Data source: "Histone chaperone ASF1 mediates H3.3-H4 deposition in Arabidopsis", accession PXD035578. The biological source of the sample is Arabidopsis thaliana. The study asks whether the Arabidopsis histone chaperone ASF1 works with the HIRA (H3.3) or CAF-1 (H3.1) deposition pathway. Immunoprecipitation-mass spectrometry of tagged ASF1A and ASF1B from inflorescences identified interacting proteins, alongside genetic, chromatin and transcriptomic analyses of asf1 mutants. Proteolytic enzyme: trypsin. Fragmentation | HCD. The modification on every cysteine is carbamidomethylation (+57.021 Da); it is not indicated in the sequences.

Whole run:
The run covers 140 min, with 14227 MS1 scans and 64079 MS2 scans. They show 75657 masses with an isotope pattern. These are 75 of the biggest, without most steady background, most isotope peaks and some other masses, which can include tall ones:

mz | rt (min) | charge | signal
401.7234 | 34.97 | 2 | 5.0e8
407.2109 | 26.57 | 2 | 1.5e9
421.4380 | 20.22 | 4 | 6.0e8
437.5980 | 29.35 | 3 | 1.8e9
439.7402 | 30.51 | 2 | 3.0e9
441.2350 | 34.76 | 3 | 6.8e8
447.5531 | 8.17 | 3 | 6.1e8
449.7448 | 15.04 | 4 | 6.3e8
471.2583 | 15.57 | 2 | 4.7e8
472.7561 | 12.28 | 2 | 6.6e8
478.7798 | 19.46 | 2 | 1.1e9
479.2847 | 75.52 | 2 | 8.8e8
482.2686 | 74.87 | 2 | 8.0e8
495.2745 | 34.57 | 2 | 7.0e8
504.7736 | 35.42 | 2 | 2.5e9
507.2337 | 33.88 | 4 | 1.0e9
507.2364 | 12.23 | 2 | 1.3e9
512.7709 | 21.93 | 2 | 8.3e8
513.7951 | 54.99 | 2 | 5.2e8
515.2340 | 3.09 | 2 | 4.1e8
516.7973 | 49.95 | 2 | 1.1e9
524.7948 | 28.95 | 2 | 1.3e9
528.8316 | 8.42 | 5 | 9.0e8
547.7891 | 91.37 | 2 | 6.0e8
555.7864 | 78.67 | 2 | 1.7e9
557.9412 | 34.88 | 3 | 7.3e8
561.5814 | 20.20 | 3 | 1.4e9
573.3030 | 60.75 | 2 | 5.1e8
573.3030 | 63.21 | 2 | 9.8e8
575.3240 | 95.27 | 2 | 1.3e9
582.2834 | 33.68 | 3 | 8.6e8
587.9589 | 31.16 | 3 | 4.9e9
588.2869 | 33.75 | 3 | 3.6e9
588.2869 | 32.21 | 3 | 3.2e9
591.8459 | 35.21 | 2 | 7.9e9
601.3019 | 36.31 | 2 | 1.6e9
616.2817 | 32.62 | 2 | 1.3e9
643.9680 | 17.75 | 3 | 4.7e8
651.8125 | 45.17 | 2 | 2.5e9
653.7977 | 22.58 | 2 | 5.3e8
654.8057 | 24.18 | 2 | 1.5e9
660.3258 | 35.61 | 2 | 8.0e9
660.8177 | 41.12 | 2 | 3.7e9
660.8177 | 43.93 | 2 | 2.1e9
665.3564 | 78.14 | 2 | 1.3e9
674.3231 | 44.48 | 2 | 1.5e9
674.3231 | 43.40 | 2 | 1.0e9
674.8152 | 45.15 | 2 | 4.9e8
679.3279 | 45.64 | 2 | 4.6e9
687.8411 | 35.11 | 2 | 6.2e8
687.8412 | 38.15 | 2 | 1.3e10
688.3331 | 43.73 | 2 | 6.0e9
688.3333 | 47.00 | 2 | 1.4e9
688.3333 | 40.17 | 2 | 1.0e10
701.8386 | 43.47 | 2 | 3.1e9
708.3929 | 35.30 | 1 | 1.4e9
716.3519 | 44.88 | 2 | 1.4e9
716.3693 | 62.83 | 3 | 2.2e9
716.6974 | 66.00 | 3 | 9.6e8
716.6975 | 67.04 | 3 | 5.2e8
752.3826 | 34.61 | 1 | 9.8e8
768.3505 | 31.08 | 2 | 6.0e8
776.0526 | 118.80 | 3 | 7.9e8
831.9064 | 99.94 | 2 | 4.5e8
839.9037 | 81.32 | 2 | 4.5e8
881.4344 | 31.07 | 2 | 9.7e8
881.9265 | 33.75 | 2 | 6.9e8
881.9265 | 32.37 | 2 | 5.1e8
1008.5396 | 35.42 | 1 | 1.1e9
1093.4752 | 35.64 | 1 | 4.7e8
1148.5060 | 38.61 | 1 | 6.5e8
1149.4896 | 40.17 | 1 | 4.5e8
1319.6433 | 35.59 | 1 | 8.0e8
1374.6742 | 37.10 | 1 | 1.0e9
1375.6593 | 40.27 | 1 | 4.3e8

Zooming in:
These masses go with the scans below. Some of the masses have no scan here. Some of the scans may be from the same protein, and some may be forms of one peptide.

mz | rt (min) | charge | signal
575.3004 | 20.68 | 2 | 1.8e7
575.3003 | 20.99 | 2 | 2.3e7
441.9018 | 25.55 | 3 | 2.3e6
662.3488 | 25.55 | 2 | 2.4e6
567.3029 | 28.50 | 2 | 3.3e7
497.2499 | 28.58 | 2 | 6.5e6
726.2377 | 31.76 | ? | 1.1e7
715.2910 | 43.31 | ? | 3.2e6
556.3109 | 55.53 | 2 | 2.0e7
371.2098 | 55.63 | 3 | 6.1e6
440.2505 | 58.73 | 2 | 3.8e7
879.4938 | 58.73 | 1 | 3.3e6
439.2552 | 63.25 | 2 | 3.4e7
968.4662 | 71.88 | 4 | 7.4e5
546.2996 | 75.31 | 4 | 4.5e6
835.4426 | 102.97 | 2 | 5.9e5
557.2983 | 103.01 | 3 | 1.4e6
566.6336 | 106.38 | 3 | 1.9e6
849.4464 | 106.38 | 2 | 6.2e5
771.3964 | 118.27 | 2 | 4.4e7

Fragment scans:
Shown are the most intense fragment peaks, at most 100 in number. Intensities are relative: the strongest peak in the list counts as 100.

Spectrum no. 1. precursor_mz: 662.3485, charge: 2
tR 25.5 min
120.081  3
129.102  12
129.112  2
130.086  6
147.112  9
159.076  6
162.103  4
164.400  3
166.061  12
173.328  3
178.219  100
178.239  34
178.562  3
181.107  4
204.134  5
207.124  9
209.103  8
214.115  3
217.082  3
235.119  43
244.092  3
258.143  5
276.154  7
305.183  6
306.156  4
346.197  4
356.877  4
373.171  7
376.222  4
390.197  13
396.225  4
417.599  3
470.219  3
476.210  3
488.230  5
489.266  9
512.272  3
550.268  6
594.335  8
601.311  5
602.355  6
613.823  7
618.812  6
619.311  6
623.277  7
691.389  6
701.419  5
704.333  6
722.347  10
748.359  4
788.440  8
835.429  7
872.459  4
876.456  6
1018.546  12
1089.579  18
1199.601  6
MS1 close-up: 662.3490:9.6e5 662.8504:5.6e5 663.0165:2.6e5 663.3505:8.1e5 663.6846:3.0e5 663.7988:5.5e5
Peak identities:
147.112 y(1)
276.154 y(2)
390.197 y(3)
489.266 y(4)
602.355 y(5)
701.419 y(6)
1018.546 y(9)
1089.579 y(10)
613.823 y(11)^2+
235.119 b(2)
306.156 b(3)
623.277 b(6)
722.347 b(7)
835.429 b(8)
129.102 y(1)-H2O
130.086 y(1)-NH3
258.143 y(2)-H2O
373.171 y(3)-NH3
704.333 b(7)-H2O
207.124 a(2)
Ranked matches:
* PHATTDVLVNEK, near certain, 99%

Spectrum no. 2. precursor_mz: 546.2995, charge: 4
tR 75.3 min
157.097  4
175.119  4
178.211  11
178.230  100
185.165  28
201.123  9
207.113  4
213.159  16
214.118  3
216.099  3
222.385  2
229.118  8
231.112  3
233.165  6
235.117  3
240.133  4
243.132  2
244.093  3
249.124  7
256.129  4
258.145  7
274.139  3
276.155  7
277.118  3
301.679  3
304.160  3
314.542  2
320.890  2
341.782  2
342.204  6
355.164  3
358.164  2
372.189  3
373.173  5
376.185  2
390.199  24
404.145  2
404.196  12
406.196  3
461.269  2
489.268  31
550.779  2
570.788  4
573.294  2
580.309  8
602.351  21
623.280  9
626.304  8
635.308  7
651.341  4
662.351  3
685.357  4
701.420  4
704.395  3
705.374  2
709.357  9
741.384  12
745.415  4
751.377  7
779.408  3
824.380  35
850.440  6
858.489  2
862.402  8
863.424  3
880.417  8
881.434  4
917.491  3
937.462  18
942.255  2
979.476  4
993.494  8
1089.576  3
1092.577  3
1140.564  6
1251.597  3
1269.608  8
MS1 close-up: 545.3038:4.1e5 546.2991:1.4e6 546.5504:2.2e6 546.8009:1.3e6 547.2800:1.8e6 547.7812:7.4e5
Relative to scan 1, this peptide measures about 858.49 Da heavier. The peaks in common include that scan's y(2), y(3), y(6) and y(10).
Peak identities:
276.155 y(2)
390.199 y(3)
301.679 y(5)^2+
701.420 y(6)
917.491 y(8)
1089.576 y(10)
662.351 y(12)^2+
213.159 b(2)
342.204 b(3)
489.268 b(4)
602.351 b(5)
741.384 b(13)^2+
258.145 y(2)-H2O
372.189 y(3)-H2O
373.173 y(3)-NH3
185.165 a(2)
256.129 int. ATT-H2O
274.139 int. ATT
376.185 int. VEF
623.280 int. PHATTD
Ranked matches:
* LVEFLEKPHATTDVLVNEK, near certain, 99%

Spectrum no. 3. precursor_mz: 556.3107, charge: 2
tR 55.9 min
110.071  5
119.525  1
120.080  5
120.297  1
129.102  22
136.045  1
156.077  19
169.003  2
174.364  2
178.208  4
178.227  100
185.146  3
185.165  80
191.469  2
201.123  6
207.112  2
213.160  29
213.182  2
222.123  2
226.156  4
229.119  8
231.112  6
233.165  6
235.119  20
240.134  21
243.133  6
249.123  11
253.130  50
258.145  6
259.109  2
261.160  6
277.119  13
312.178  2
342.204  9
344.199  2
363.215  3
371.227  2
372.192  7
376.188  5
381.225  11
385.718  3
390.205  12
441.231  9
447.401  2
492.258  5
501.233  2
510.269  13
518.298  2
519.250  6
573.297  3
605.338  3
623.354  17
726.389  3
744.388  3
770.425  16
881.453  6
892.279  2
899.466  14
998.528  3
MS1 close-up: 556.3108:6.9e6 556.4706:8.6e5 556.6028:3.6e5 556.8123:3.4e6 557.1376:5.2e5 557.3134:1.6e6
Peak identities:
156.077 y(1)
253.130 y(2)
381.225 y(3)
510.269 y(4)
623.354 y(5)
312.178 y(5)^2+
770.425 y(6)
385.718 y(6)^2+
899.466 y(7)
998.528 y(8)
213.160 b(2)
342.204 b(3)
235.119 y(2)-H2O
363.215 y(3)-H2O
492.258 y(4)-H2O
605.338 y(5)-H2O
881.453 y(7)-H2O
441.231 y(7)-H2O^2+
185.165 a(2)
201.123 int. VE-CO
226.156 int. KP
229.119 int. VE
233.165 int. FL-CO
240.134 int. EK-H2O
243.133 int. LE
249.123 int. EF-CO
258.145 int. EK
259.109 int. EF-H2O
261.160 int. FL
277.119 int. EF
371.227 int. LEK
372.192 int. EFL-H2O
376.188 int. VEF
390.205 int. EFL
518.298 int. FLEK
519.250 int. EFLE
110.071 Imm-H
120.080 Imm-F
Ranked matches:
* LVEFLEKPH, near certain, 99%

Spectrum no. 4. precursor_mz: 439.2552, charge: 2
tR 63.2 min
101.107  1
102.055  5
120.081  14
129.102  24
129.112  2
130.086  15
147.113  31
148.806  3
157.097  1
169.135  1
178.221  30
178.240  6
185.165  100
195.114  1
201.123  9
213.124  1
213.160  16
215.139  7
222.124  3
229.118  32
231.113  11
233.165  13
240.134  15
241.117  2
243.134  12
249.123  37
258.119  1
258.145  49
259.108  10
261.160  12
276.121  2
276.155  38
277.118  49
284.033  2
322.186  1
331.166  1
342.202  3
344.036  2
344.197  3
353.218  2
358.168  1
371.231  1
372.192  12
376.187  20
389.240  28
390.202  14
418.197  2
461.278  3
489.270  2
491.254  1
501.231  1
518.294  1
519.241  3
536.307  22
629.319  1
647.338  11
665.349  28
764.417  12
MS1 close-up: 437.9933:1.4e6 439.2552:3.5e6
Compared with scan 3, the neutral mass is about 234.11 Da lighter. The peaks in common include that scan's b(2) and b(3). Shifted by that mass: that scan's y(3) to 147.113 (y(1) here), y(4) to 276.155 (y(2) here), y(5) to 389.240 (y(3) here), y(6) to 536.307 (y(4) here), y(7) to 665.349 (y(5) here).
Peak identities:
147.113 y(1)
276.155 y(2)
389.240 y(3)
536.307 y(4)
665.349 y(5)
764.417 y(6)
213.160 b(2)
342.202 b(3)
489.270 b(4)
129.102 y(1)-H2O
130.086 y(1)-NH3
258.145 y(2)-H2O
371.231 y(3)-H2O
518.294 y(4)-H2O
647.338 y(5)-H2O
185.165 a(2)
461.278 a(4)
201.123 int. VE-CO
215.139 int. LE-CO
229.118 int. VE
233.165 int. FL-CO
243.134 int. LE
249.123 int. EF-CO
259.108 int. EF-H2O
261.160 int. FL
277.118 int. EF
372.192 int. EFL-H2O
376.187 int. VEF
390.202 int. EFL
519.241 int. EFLE
101.107 Imm-K
102.055 Imm-E
120.081 Imm-F
Ranked matches:
* LVEFLEK, near certain, 99%

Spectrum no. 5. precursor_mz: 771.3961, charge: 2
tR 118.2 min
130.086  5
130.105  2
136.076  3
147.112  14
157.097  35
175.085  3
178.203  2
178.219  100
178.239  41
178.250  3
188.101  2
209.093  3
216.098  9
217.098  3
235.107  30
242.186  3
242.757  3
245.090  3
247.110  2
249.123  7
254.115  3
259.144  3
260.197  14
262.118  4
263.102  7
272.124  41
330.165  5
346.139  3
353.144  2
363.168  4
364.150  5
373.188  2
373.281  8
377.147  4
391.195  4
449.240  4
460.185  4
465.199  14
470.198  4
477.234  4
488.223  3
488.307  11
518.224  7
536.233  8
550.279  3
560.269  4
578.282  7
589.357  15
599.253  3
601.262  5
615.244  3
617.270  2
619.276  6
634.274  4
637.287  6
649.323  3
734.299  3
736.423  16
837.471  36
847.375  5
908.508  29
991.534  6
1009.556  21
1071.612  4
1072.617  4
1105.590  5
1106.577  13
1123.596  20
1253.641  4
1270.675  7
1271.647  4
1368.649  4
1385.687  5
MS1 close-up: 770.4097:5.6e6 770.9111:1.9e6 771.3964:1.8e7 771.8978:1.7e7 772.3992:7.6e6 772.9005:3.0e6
Peak identities:
147.112 y(1)
260.197 y(2)
373.281 y(3)
488.307 y(4)
589.357 y(5)
736.423 y(6)
837.471 y(7)
908.508 y(8)
1009.556 y(9)
1123.596 y(10)
1270.675 y(11)
1385.687 y(12)
157.097 b(2)
272.124 b(3)
130.086 y(1)-NH3
242.186 y(2)-H2O
1105.590 y(10)-H2O
1106.577 y(10)-NH3
1253.641 y(11)-NH3
254.115 b(3)-H2O
188.101 int. NT-CO
216.098 int. NT
235.107 int. DF-CO
249.123 int. TF
262.118 int. FN
263.102 int. DF
330.165 int. TDI
346.139 int. FTD-H2O
363.168 int. FNT
364.150 int. FTD
377.147 int. DFN
465.199 int. TFTD
477.234 int. FTDI
Ranked matches:
* GVDFNTATFTDILK, near certain, 99%

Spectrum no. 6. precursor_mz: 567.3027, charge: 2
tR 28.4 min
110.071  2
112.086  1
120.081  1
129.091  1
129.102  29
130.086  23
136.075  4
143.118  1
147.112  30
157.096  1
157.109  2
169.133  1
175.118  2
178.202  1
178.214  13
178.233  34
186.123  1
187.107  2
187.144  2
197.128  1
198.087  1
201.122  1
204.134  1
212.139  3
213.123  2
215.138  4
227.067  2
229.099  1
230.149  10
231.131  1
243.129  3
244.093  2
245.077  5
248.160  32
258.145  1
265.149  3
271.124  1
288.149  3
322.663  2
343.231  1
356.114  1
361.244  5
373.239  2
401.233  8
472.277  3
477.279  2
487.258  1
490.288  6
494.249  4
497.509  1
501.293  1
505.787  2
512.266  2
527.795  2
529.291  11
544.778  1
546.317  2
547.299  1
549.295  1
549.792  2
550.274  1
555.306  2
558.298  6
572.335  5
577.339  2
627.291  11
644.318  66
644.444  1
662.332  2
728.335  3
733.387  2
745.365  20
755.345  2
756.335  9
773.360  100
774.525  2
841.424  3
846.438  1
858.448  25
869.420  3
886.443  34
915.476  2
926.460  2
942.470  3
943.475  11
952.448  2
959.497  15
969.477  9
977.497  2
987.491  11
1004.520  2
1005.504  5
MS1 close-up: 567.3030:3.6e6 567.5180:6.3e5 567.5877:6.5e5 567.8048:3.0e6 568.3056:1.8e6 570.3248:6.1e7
Peak identities:
147.112 y(1)
248.160 y(2)
361.244 y(3)
490.288 y(4)
977.497 y(8)
288.149 b(2)
401.233 b(3)
529.291 b(4)
265.149 b(4)^2+
644.318 b(5)
322.663 b(5)^2+
773.360 b(6)
886.443 b(7)
987.491 b(8)
494.249 b(8)^2+
129.102 y(1)-H2O
130.086 y(1)-NH3
230.149 y(2)-H2O
231.131 y(2)-NH3
343.231 y(3)-H2O
472.277 y(4)-H2O
271.124 b(2)-NH3
512.266 b(4)-NH3
627.291 b(5)-NH3
755.345 b(6)-H2O
756.335 b(6)-NH3
869.420 b(7)-NH3
969.477 b(8)-H2O
373.239 a(3)
501.293 a(4)
745.365 a(6)
858.448 a(7)
959.497 a(8)
558.298 p-H2O^2+
187.144 int. LT-CO
197.128 int. LT-H2O
215.138 int. LT
227.067 int. DE-H2O
244.093 int. QD
245.077 int. DE
112.086 Imm-R-NH3
Ranked matches:
* RMIQDELTK, near certain, 99%

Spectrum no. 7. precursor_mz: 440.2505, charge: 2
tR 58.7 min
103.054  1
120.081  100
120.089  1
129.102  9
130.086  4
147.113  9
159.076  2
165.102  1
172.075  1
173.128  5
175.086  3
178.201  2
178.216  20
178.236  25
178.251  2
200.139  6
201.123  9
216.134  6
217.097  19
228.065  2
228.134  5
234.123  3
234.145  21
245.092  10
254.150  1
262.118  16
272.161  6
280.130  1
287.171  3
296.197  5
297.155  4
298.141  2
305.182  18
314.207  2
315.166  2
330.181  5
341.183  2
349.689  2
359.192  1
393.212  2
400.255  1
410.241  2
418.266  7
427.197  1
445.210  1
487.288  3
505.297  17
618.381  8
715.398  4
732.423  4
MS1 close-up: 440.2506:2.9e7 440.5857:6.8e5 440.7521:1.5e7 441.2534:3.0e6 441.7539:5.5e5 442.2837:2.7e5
Peak identities:
147.113 y(1)
234.145 y(2)
305.182 y(3)
418.266 y(4)
505.297 y(5)
618.381 y(6)
732.423 y(7)
262.118 b(2)
129.102 y(1)-H2O
130.086 y(1)-NH3
216.134 y(2)-H2O
287.171 y(3)-H2O
400.255 y(4)-H2O
201.123 y(4)-NH3^2+
487.288 y(5)-H2O
715.398 y(7)-NH3
245.092 b(2)-NH3
445.210 b(4)-NH3
234.123 a(2)
159.076 int. AS
200.139 int. NI-CO
228.134 int. NI
254.150 int. SLA-H2O
272.161 int. SLA
296.197 int. ISL-H2O
297.155 int. NIS-H2O
314.207 int. ISL
315.166 int. NIS
359.192 int. SLAS
120.081 Imm-F
Ranked matches:
* FNISLASK, near certain, 99%

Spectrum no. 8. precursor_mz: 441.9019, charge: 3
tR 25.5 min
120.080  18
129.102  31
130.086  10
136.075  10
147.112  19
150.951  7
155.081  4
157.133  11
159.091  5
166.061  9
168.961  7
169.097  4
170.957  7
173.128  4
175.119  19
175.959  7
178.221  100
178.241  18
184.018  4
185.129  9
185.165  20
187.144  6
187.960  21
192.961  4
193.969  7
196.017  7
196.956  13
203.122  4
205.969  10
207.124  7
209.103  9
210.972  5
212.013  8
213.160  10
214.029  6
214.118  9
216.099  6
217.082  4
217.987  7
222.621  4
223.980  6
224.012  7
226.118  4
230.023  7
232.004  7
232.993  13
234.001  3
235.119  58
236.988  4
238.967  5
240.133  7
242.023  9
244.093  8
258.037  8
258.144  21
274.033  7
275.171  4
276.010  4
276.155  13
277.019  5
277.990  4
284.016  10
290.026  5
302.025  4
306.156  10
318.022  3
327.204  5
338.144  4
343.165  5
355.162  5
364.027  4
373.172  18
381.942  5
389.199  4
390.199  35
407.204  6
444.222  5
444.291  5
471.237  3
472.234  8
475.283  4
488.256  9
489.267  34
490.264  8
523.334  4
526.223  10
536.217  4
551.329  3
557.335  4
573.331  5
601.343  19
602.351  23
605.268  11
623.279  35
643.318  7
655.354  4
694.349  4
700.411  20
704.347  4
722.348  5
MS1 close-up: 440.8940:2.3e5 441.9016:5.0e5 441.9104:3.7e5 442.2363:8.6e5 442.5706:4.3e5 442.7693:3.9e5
The same neutral mass as scan 1, at another charge and at about the same time. The peaks in common include scan 1's b(3), b(6), b(7), y(1), y(2), y(3), y(4) and y(5).
Peak identities:
147.112 y(1)
276.155 y(2)
390.199 y(3)
489.267 y(4)
602.351 y(5)
235.119 b(2)
306.156 b(3)
407.204 b(4)
623.279 b(6)
722.348 b(7)
129.102 y(1)-H2O
130.086 y(1)-NH3
258.144 y(2)-H2O
373.172 y(3)-NH3
605.268 b(6)-H2O
207.124 a(2)
694.349 a(7)
327.204 int. LVN
Ranked matches:
* PHATTDVLVNEK, near certain, 99%

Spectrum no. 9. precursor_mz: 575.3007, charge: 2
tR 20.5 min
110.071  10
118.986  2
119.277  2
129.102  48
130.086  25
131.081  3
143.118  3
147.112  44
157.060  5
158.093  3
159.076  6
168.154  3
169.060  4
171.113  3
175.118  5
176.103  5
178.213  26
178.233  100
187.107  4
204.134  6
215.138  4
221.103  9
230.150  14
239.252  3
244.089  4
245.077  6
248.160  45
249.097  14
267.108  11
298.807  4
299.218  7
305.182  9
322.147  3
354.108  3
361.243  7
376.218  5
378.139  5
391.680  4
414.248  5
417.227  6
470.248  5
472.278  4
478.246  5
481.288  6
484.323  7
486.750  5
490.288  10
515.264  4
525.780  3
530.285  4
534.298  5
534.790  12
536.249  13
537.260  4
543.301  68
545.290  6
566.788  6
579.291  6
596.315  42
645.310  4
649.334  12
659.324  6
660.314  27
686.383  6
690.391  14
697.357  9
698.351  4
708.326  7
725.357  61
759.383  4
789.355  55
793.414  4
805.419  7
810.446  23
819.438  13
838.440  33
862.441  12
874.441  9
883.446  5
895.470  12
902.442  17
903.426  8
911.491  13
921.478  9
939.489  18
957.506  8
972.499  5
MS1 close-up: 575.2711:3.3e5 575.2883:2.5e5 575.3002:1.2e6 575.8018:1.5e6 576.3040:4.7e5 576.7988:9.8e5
Relative to scan 6, the neutral mass is about 16.00 Da heavier. Shared peaks include that scan's y(1), y(2), y(3) and y(4). Moved by the same mass: scan 6's b(3) to 417.227, b(4) to 545.290, b(5) to 660.314, b(6) to 789.355, b(7) to 902.442.
Peak identities:
147.112 y(1)
248.160 y(2)
361.243 y(3)
490.288 y(4)
417.227 b(3)
545.290 b(4)
660.314 b(5)
789.355 b(6)
902.442 b(7)
129.102 y(1)-H2O
130.086 y(1)-NH3
230.150 y(2)-H2O
472.278 y(4)-H2O
481.288 b(4)-CH4SO
596.315 b(5)-CH4SO
322.147 b(5)-NH3^2+
725.357 b(6)-CH4SO
838.440 b(7)-CH4SO
939.489 b(8)-CH4SO
874.441 a(7)
543.301 p-CH4SO^2+
566.788 p-NH3^2+
Ranked matches:
* RM(+15.99)IQDELTK, near certain, 99%

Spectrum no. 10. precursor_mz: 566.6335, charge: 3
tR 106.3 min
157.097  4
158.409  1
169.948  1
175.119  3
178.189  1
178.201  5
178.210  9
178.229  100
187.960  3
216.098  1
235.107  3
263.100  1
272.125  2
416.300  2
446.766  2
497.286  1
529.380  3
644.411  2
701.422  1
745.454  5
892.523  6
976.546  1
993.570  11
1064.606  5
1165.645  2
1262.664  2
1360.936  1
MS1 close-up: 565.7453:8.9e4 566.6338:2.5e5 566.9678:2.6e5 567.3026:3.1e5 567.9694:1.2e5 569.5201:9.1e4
Against scan 5, the neutral mass is about 156.10 Da heavier. The peaks in common include that scan's b(2) and b(3). Shifted by that mass: that scan's y(2) to 416.300 (y(3) here), y(3) to 529.380 (y(4) here), y(4) to 644.411 (y(5) here), y(5) to 745.454 (y(6) here), y(6) to 892.523 (y(7) here).
Peak identities:
175.119 y(1)
416.300 y(3)
529.380 y(4)
644.411 y(5)
745.454 y(6)
892.523 y(7)
446.766 y(7)^2+
993.570 y(8)
497.286 y(8)^2+
1064.606 y(9)
1165.645 y(10)
157.097 b(2)
272.125 b(3)
976.546 y(8)-NH3
1262.664 y(11)-NH3
Ranked matches:
* GVDFNTATFTDILKR, near certain, 99%

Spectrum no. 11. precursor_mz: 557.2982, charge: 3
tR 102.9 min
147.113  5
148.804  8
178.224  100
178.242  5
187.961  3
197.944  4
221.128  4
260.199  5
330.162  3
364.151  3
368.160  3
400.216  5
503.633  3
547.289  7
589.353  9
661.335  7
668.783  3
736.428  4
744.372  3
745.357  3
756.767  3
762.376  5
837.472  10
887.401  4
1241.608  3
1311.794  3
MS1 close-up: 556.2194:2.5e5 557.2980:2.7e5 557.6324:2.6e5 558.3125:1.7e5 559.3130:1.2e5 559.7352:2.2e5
Against scan 5, this peptide measures about 128.10 Da heavier. Recurring here: scan 5's y(1), y(2), y(5), y(6) and y(7). Shifted by that mass: scan 5's b(3) to 400.216 (b(4) here).
Peak identities:
147.113 y(1)
260.199 y(2)
589.353 y(5)
736.428 y(6)
837.472 y(7)
400.216 b(4)
547.289 b(5)
661.335 b(6)
762.376 b(7)
744.372 b(7)-H2O
745.357 b(7)-NH3
364.151 int. FTD
Ranked matches:
* KGVDFNTATFTDILK, near certain, 99%

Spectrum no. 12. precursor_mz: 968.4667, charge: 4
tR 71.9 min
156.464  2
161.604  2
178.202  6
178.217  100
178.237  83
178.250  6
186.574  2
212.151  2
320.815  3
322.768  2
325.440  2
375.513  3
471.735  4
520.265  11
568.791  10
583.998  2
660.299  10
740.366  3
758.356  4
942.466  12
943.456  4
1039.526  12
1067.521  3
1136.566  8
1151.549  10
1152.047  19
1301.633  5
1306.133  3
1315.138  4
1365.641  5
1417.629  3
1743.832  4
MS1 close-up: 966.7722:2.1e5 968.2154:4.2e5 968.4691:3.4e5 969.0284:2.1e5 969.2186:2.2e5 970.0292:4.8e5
Peak identities: no ion series assigned
Ranked matches: not identified

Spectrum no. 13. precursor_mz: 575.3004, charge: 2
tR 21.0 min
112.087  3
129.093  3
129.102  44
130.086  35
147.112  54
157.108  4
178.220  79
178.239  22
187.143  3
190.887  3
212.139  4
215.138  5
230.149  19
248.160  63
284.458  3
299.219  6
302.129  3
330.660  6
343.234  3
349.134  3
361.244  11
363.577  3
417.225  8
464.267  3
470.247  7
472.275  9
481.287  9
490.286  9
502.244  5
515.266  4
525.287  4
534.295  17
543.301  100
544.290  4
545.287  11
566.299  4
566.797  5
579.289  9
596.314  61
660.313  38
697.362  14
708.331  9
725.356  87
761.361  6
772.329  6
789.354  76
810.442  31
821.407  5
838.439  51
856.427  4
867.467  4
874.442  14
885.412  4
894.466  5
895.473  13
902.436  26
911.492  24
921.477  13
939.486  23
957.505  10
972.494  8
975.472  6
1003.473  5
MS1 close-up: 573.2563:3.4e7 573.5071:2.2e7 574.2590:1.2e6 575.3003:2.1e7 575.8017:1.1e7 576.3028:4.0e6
Same precursor as scan 9 and at about the same time. Recurring here: that scan's b(4), b(5), b(6), b(7), y(1), y(2), y(3) and y(4).
Peak identities:
147.112 y(1)
248.160 y(2)
361.244 y(3)
490.286 y(4)
417.225 b(3)
545.287 b(4)
660.313 b(5)
330.660 b(5)^2+
789.354 b(6)
902.436 b(7)
1003.473 b(8)
502.244 b(8)^2+
129.102 y(1)-H2O
130.086 y(1)-NH3
230.149 y(2)-H2O
343.234 y(3)-H2O
472.275 y(4)-H2O
975.472 y(8)-H2O
481.287 b(4)-CH4SO
596.314 b(5)-CH4SO
725.356 b(6)-CH4SO
772.329 b(6)-NH3
838.439 b(7)-CH4SO
885.412 b(7)-NH3
939.486 b(8)-CH4SO
761.361 a(6)
874.442 a(7)
543.301 p-CH4SO^2+
566.299 p-H2O^2+
112.087 Imm-R-NH3
566.797 p-H2O^2+ iso1
Ranked matches:
* RM(+15.99)IQDELTK, near certain, 99%

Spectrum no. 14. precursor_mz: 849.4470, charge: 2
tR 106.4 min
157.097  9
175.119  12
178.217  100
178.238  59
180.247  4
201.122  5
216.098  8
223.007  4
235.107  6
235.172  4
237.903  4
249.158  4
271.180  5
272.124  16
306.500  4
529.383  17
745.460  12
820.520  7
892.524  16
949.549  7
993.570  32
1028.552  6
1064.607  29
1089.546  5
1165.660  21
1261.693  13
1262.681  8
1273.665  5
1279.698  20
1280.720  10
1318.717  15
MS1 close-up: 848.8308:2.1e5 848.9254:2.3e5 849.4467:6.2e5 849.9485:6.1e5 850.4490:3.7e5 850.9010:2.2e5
The same neutral mass as scan 10, at another charge and at about the same time. Recurring here: scan 10's b(3), y(1), y(4), y(6), y(7), y(8), y(9) and y(10).
Peak identities:
175.119 y(1)
529.383 y(4)
745.460 y(6)
892.524 y(7)
993.570 y(8)
1064.607 y(9)
1165.660 y(10)
1279.698 y(11)
157.097 b(2)
272.124 b(3)
1261.693 y(11)-H2O
1262.681 y(11)-NH3
216.098 int. NT
Ranked matches:
* GVDFNTATFTDILKR, near certain, 99%

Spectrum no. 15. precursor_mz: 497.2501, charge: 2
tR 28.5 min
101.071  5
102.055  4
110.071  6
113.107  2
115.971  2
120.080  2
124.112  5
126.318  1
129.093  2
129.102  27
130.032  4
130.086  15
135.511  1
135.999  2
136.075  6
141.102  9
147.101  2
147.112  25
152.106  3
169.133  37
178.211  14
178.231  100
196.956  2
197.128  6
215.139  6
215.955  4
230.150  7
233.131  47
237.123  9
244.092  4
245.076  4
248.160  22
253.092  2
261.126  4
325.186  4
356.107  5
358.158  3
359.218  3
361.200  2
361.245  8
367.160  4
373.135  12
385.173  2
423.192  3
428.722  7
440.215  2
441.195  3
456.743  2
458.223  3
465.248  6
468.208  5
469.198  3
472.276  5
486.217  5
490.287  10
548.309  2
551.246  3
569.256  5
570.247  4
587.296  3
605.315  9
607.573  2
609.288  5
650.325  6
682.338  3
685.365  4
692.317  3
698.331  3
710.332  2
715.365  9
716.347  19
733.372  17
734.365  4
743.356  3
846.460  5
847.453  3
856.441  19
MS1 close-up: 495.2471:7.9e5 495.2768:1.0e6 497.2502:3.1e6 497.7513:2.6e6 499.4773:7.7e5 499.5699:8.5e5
Relative to scan 13, the neutral mass is about 156.10 Da lighter. The peaks in common include that scan's y(1), y(2), y(3) and y(4). Shifted by that mass: that scan's b(3) to 261.126 (b(2) here).
Peak identities:
147.112 y(1)
248.160 y(2)
361.245 y(3)
490.287 y(4)
605.315 y(5)
733.372 y(6)
846.460 y(7)
261.126 b(2)
129.102 y(1)-H2O
130.086 y(1)-NH3
230.150 y(2)-H2O
472.276 y(4)-H2O
587.296 y(5)-H2O
715.365 y(6)-H2O
716.347 y(6)-NH3
197.128 b(2)-CH4SO
325.186 b(3)-CH4SO
440.215 b(4)-CH4SO
569.256 b(5)-CH4SO
682.338 b(6)-CH4SO
233.131 a(2)
465.248 p-CH4SO^2+
358.158 int. DEL
373.135 int. QDE
486.217 int. IQDE
101.071 Imm-Q
102.055 Imm-E
Ranked matches:
* M(+15.99)IQDELTK, near certain, 99%

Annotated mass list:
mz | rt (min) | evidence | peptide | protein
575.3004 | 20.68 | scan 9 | RM(+15.99)IQDELTK | DEK4
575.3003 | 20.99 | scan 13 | RM(+15.99)IQDELTK | DEK4
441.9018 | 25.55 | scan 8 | PHATTDVLVNEK | DEK4
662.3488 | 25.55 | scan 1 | PHATTDVLVNEK | DEK4
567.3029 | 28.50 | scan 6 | RMIQDELTK | DEK4
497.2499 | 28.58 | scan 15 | M(+15.99)IQDELTK | DEK4
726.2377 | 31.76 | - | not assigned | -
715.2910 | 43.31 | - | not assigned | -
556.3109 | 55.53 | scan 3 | LVEFLEKPH | DEK4
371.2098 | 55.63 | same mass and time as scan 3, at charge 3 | LVEFLEKPH | DEK4
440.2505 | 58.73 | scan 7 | FNISLASK | DEK4
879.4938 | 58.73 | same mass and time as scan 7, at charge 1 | FNISLASK | DEK4
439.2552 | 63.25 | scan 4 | LVEFLEK | DEK4
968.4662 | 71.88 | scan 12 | not assigned | -
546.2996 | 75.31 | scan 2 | LVEFLEKPHATTDVLVNEK | DEK4
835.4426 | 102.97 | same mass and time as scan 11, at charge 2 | KGVDFNTATFTDILK | DEK4
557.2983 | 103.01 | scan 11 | KGVDFNTATFTDILK | DEK4
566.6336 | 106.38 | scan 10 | GVDFNTATFTDILKR | DEK4
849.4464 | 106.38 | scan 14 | GVDFNTATFTDILKR | DEK4
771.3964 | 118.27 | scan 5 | GVDFNTATFTDILK | DEK4

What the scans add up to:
- Scans 1, 2, 3, 4, 5, 6, 7, 8, 9, 10, 11, 13, 14 and 15: 10 peptides of DEK domain-containing chromatin-associated protein 4 (DEK4, F4K4Y5). These scans cover residues 461-479, 700-715, 720-727 and 733-741 of its 778 residues.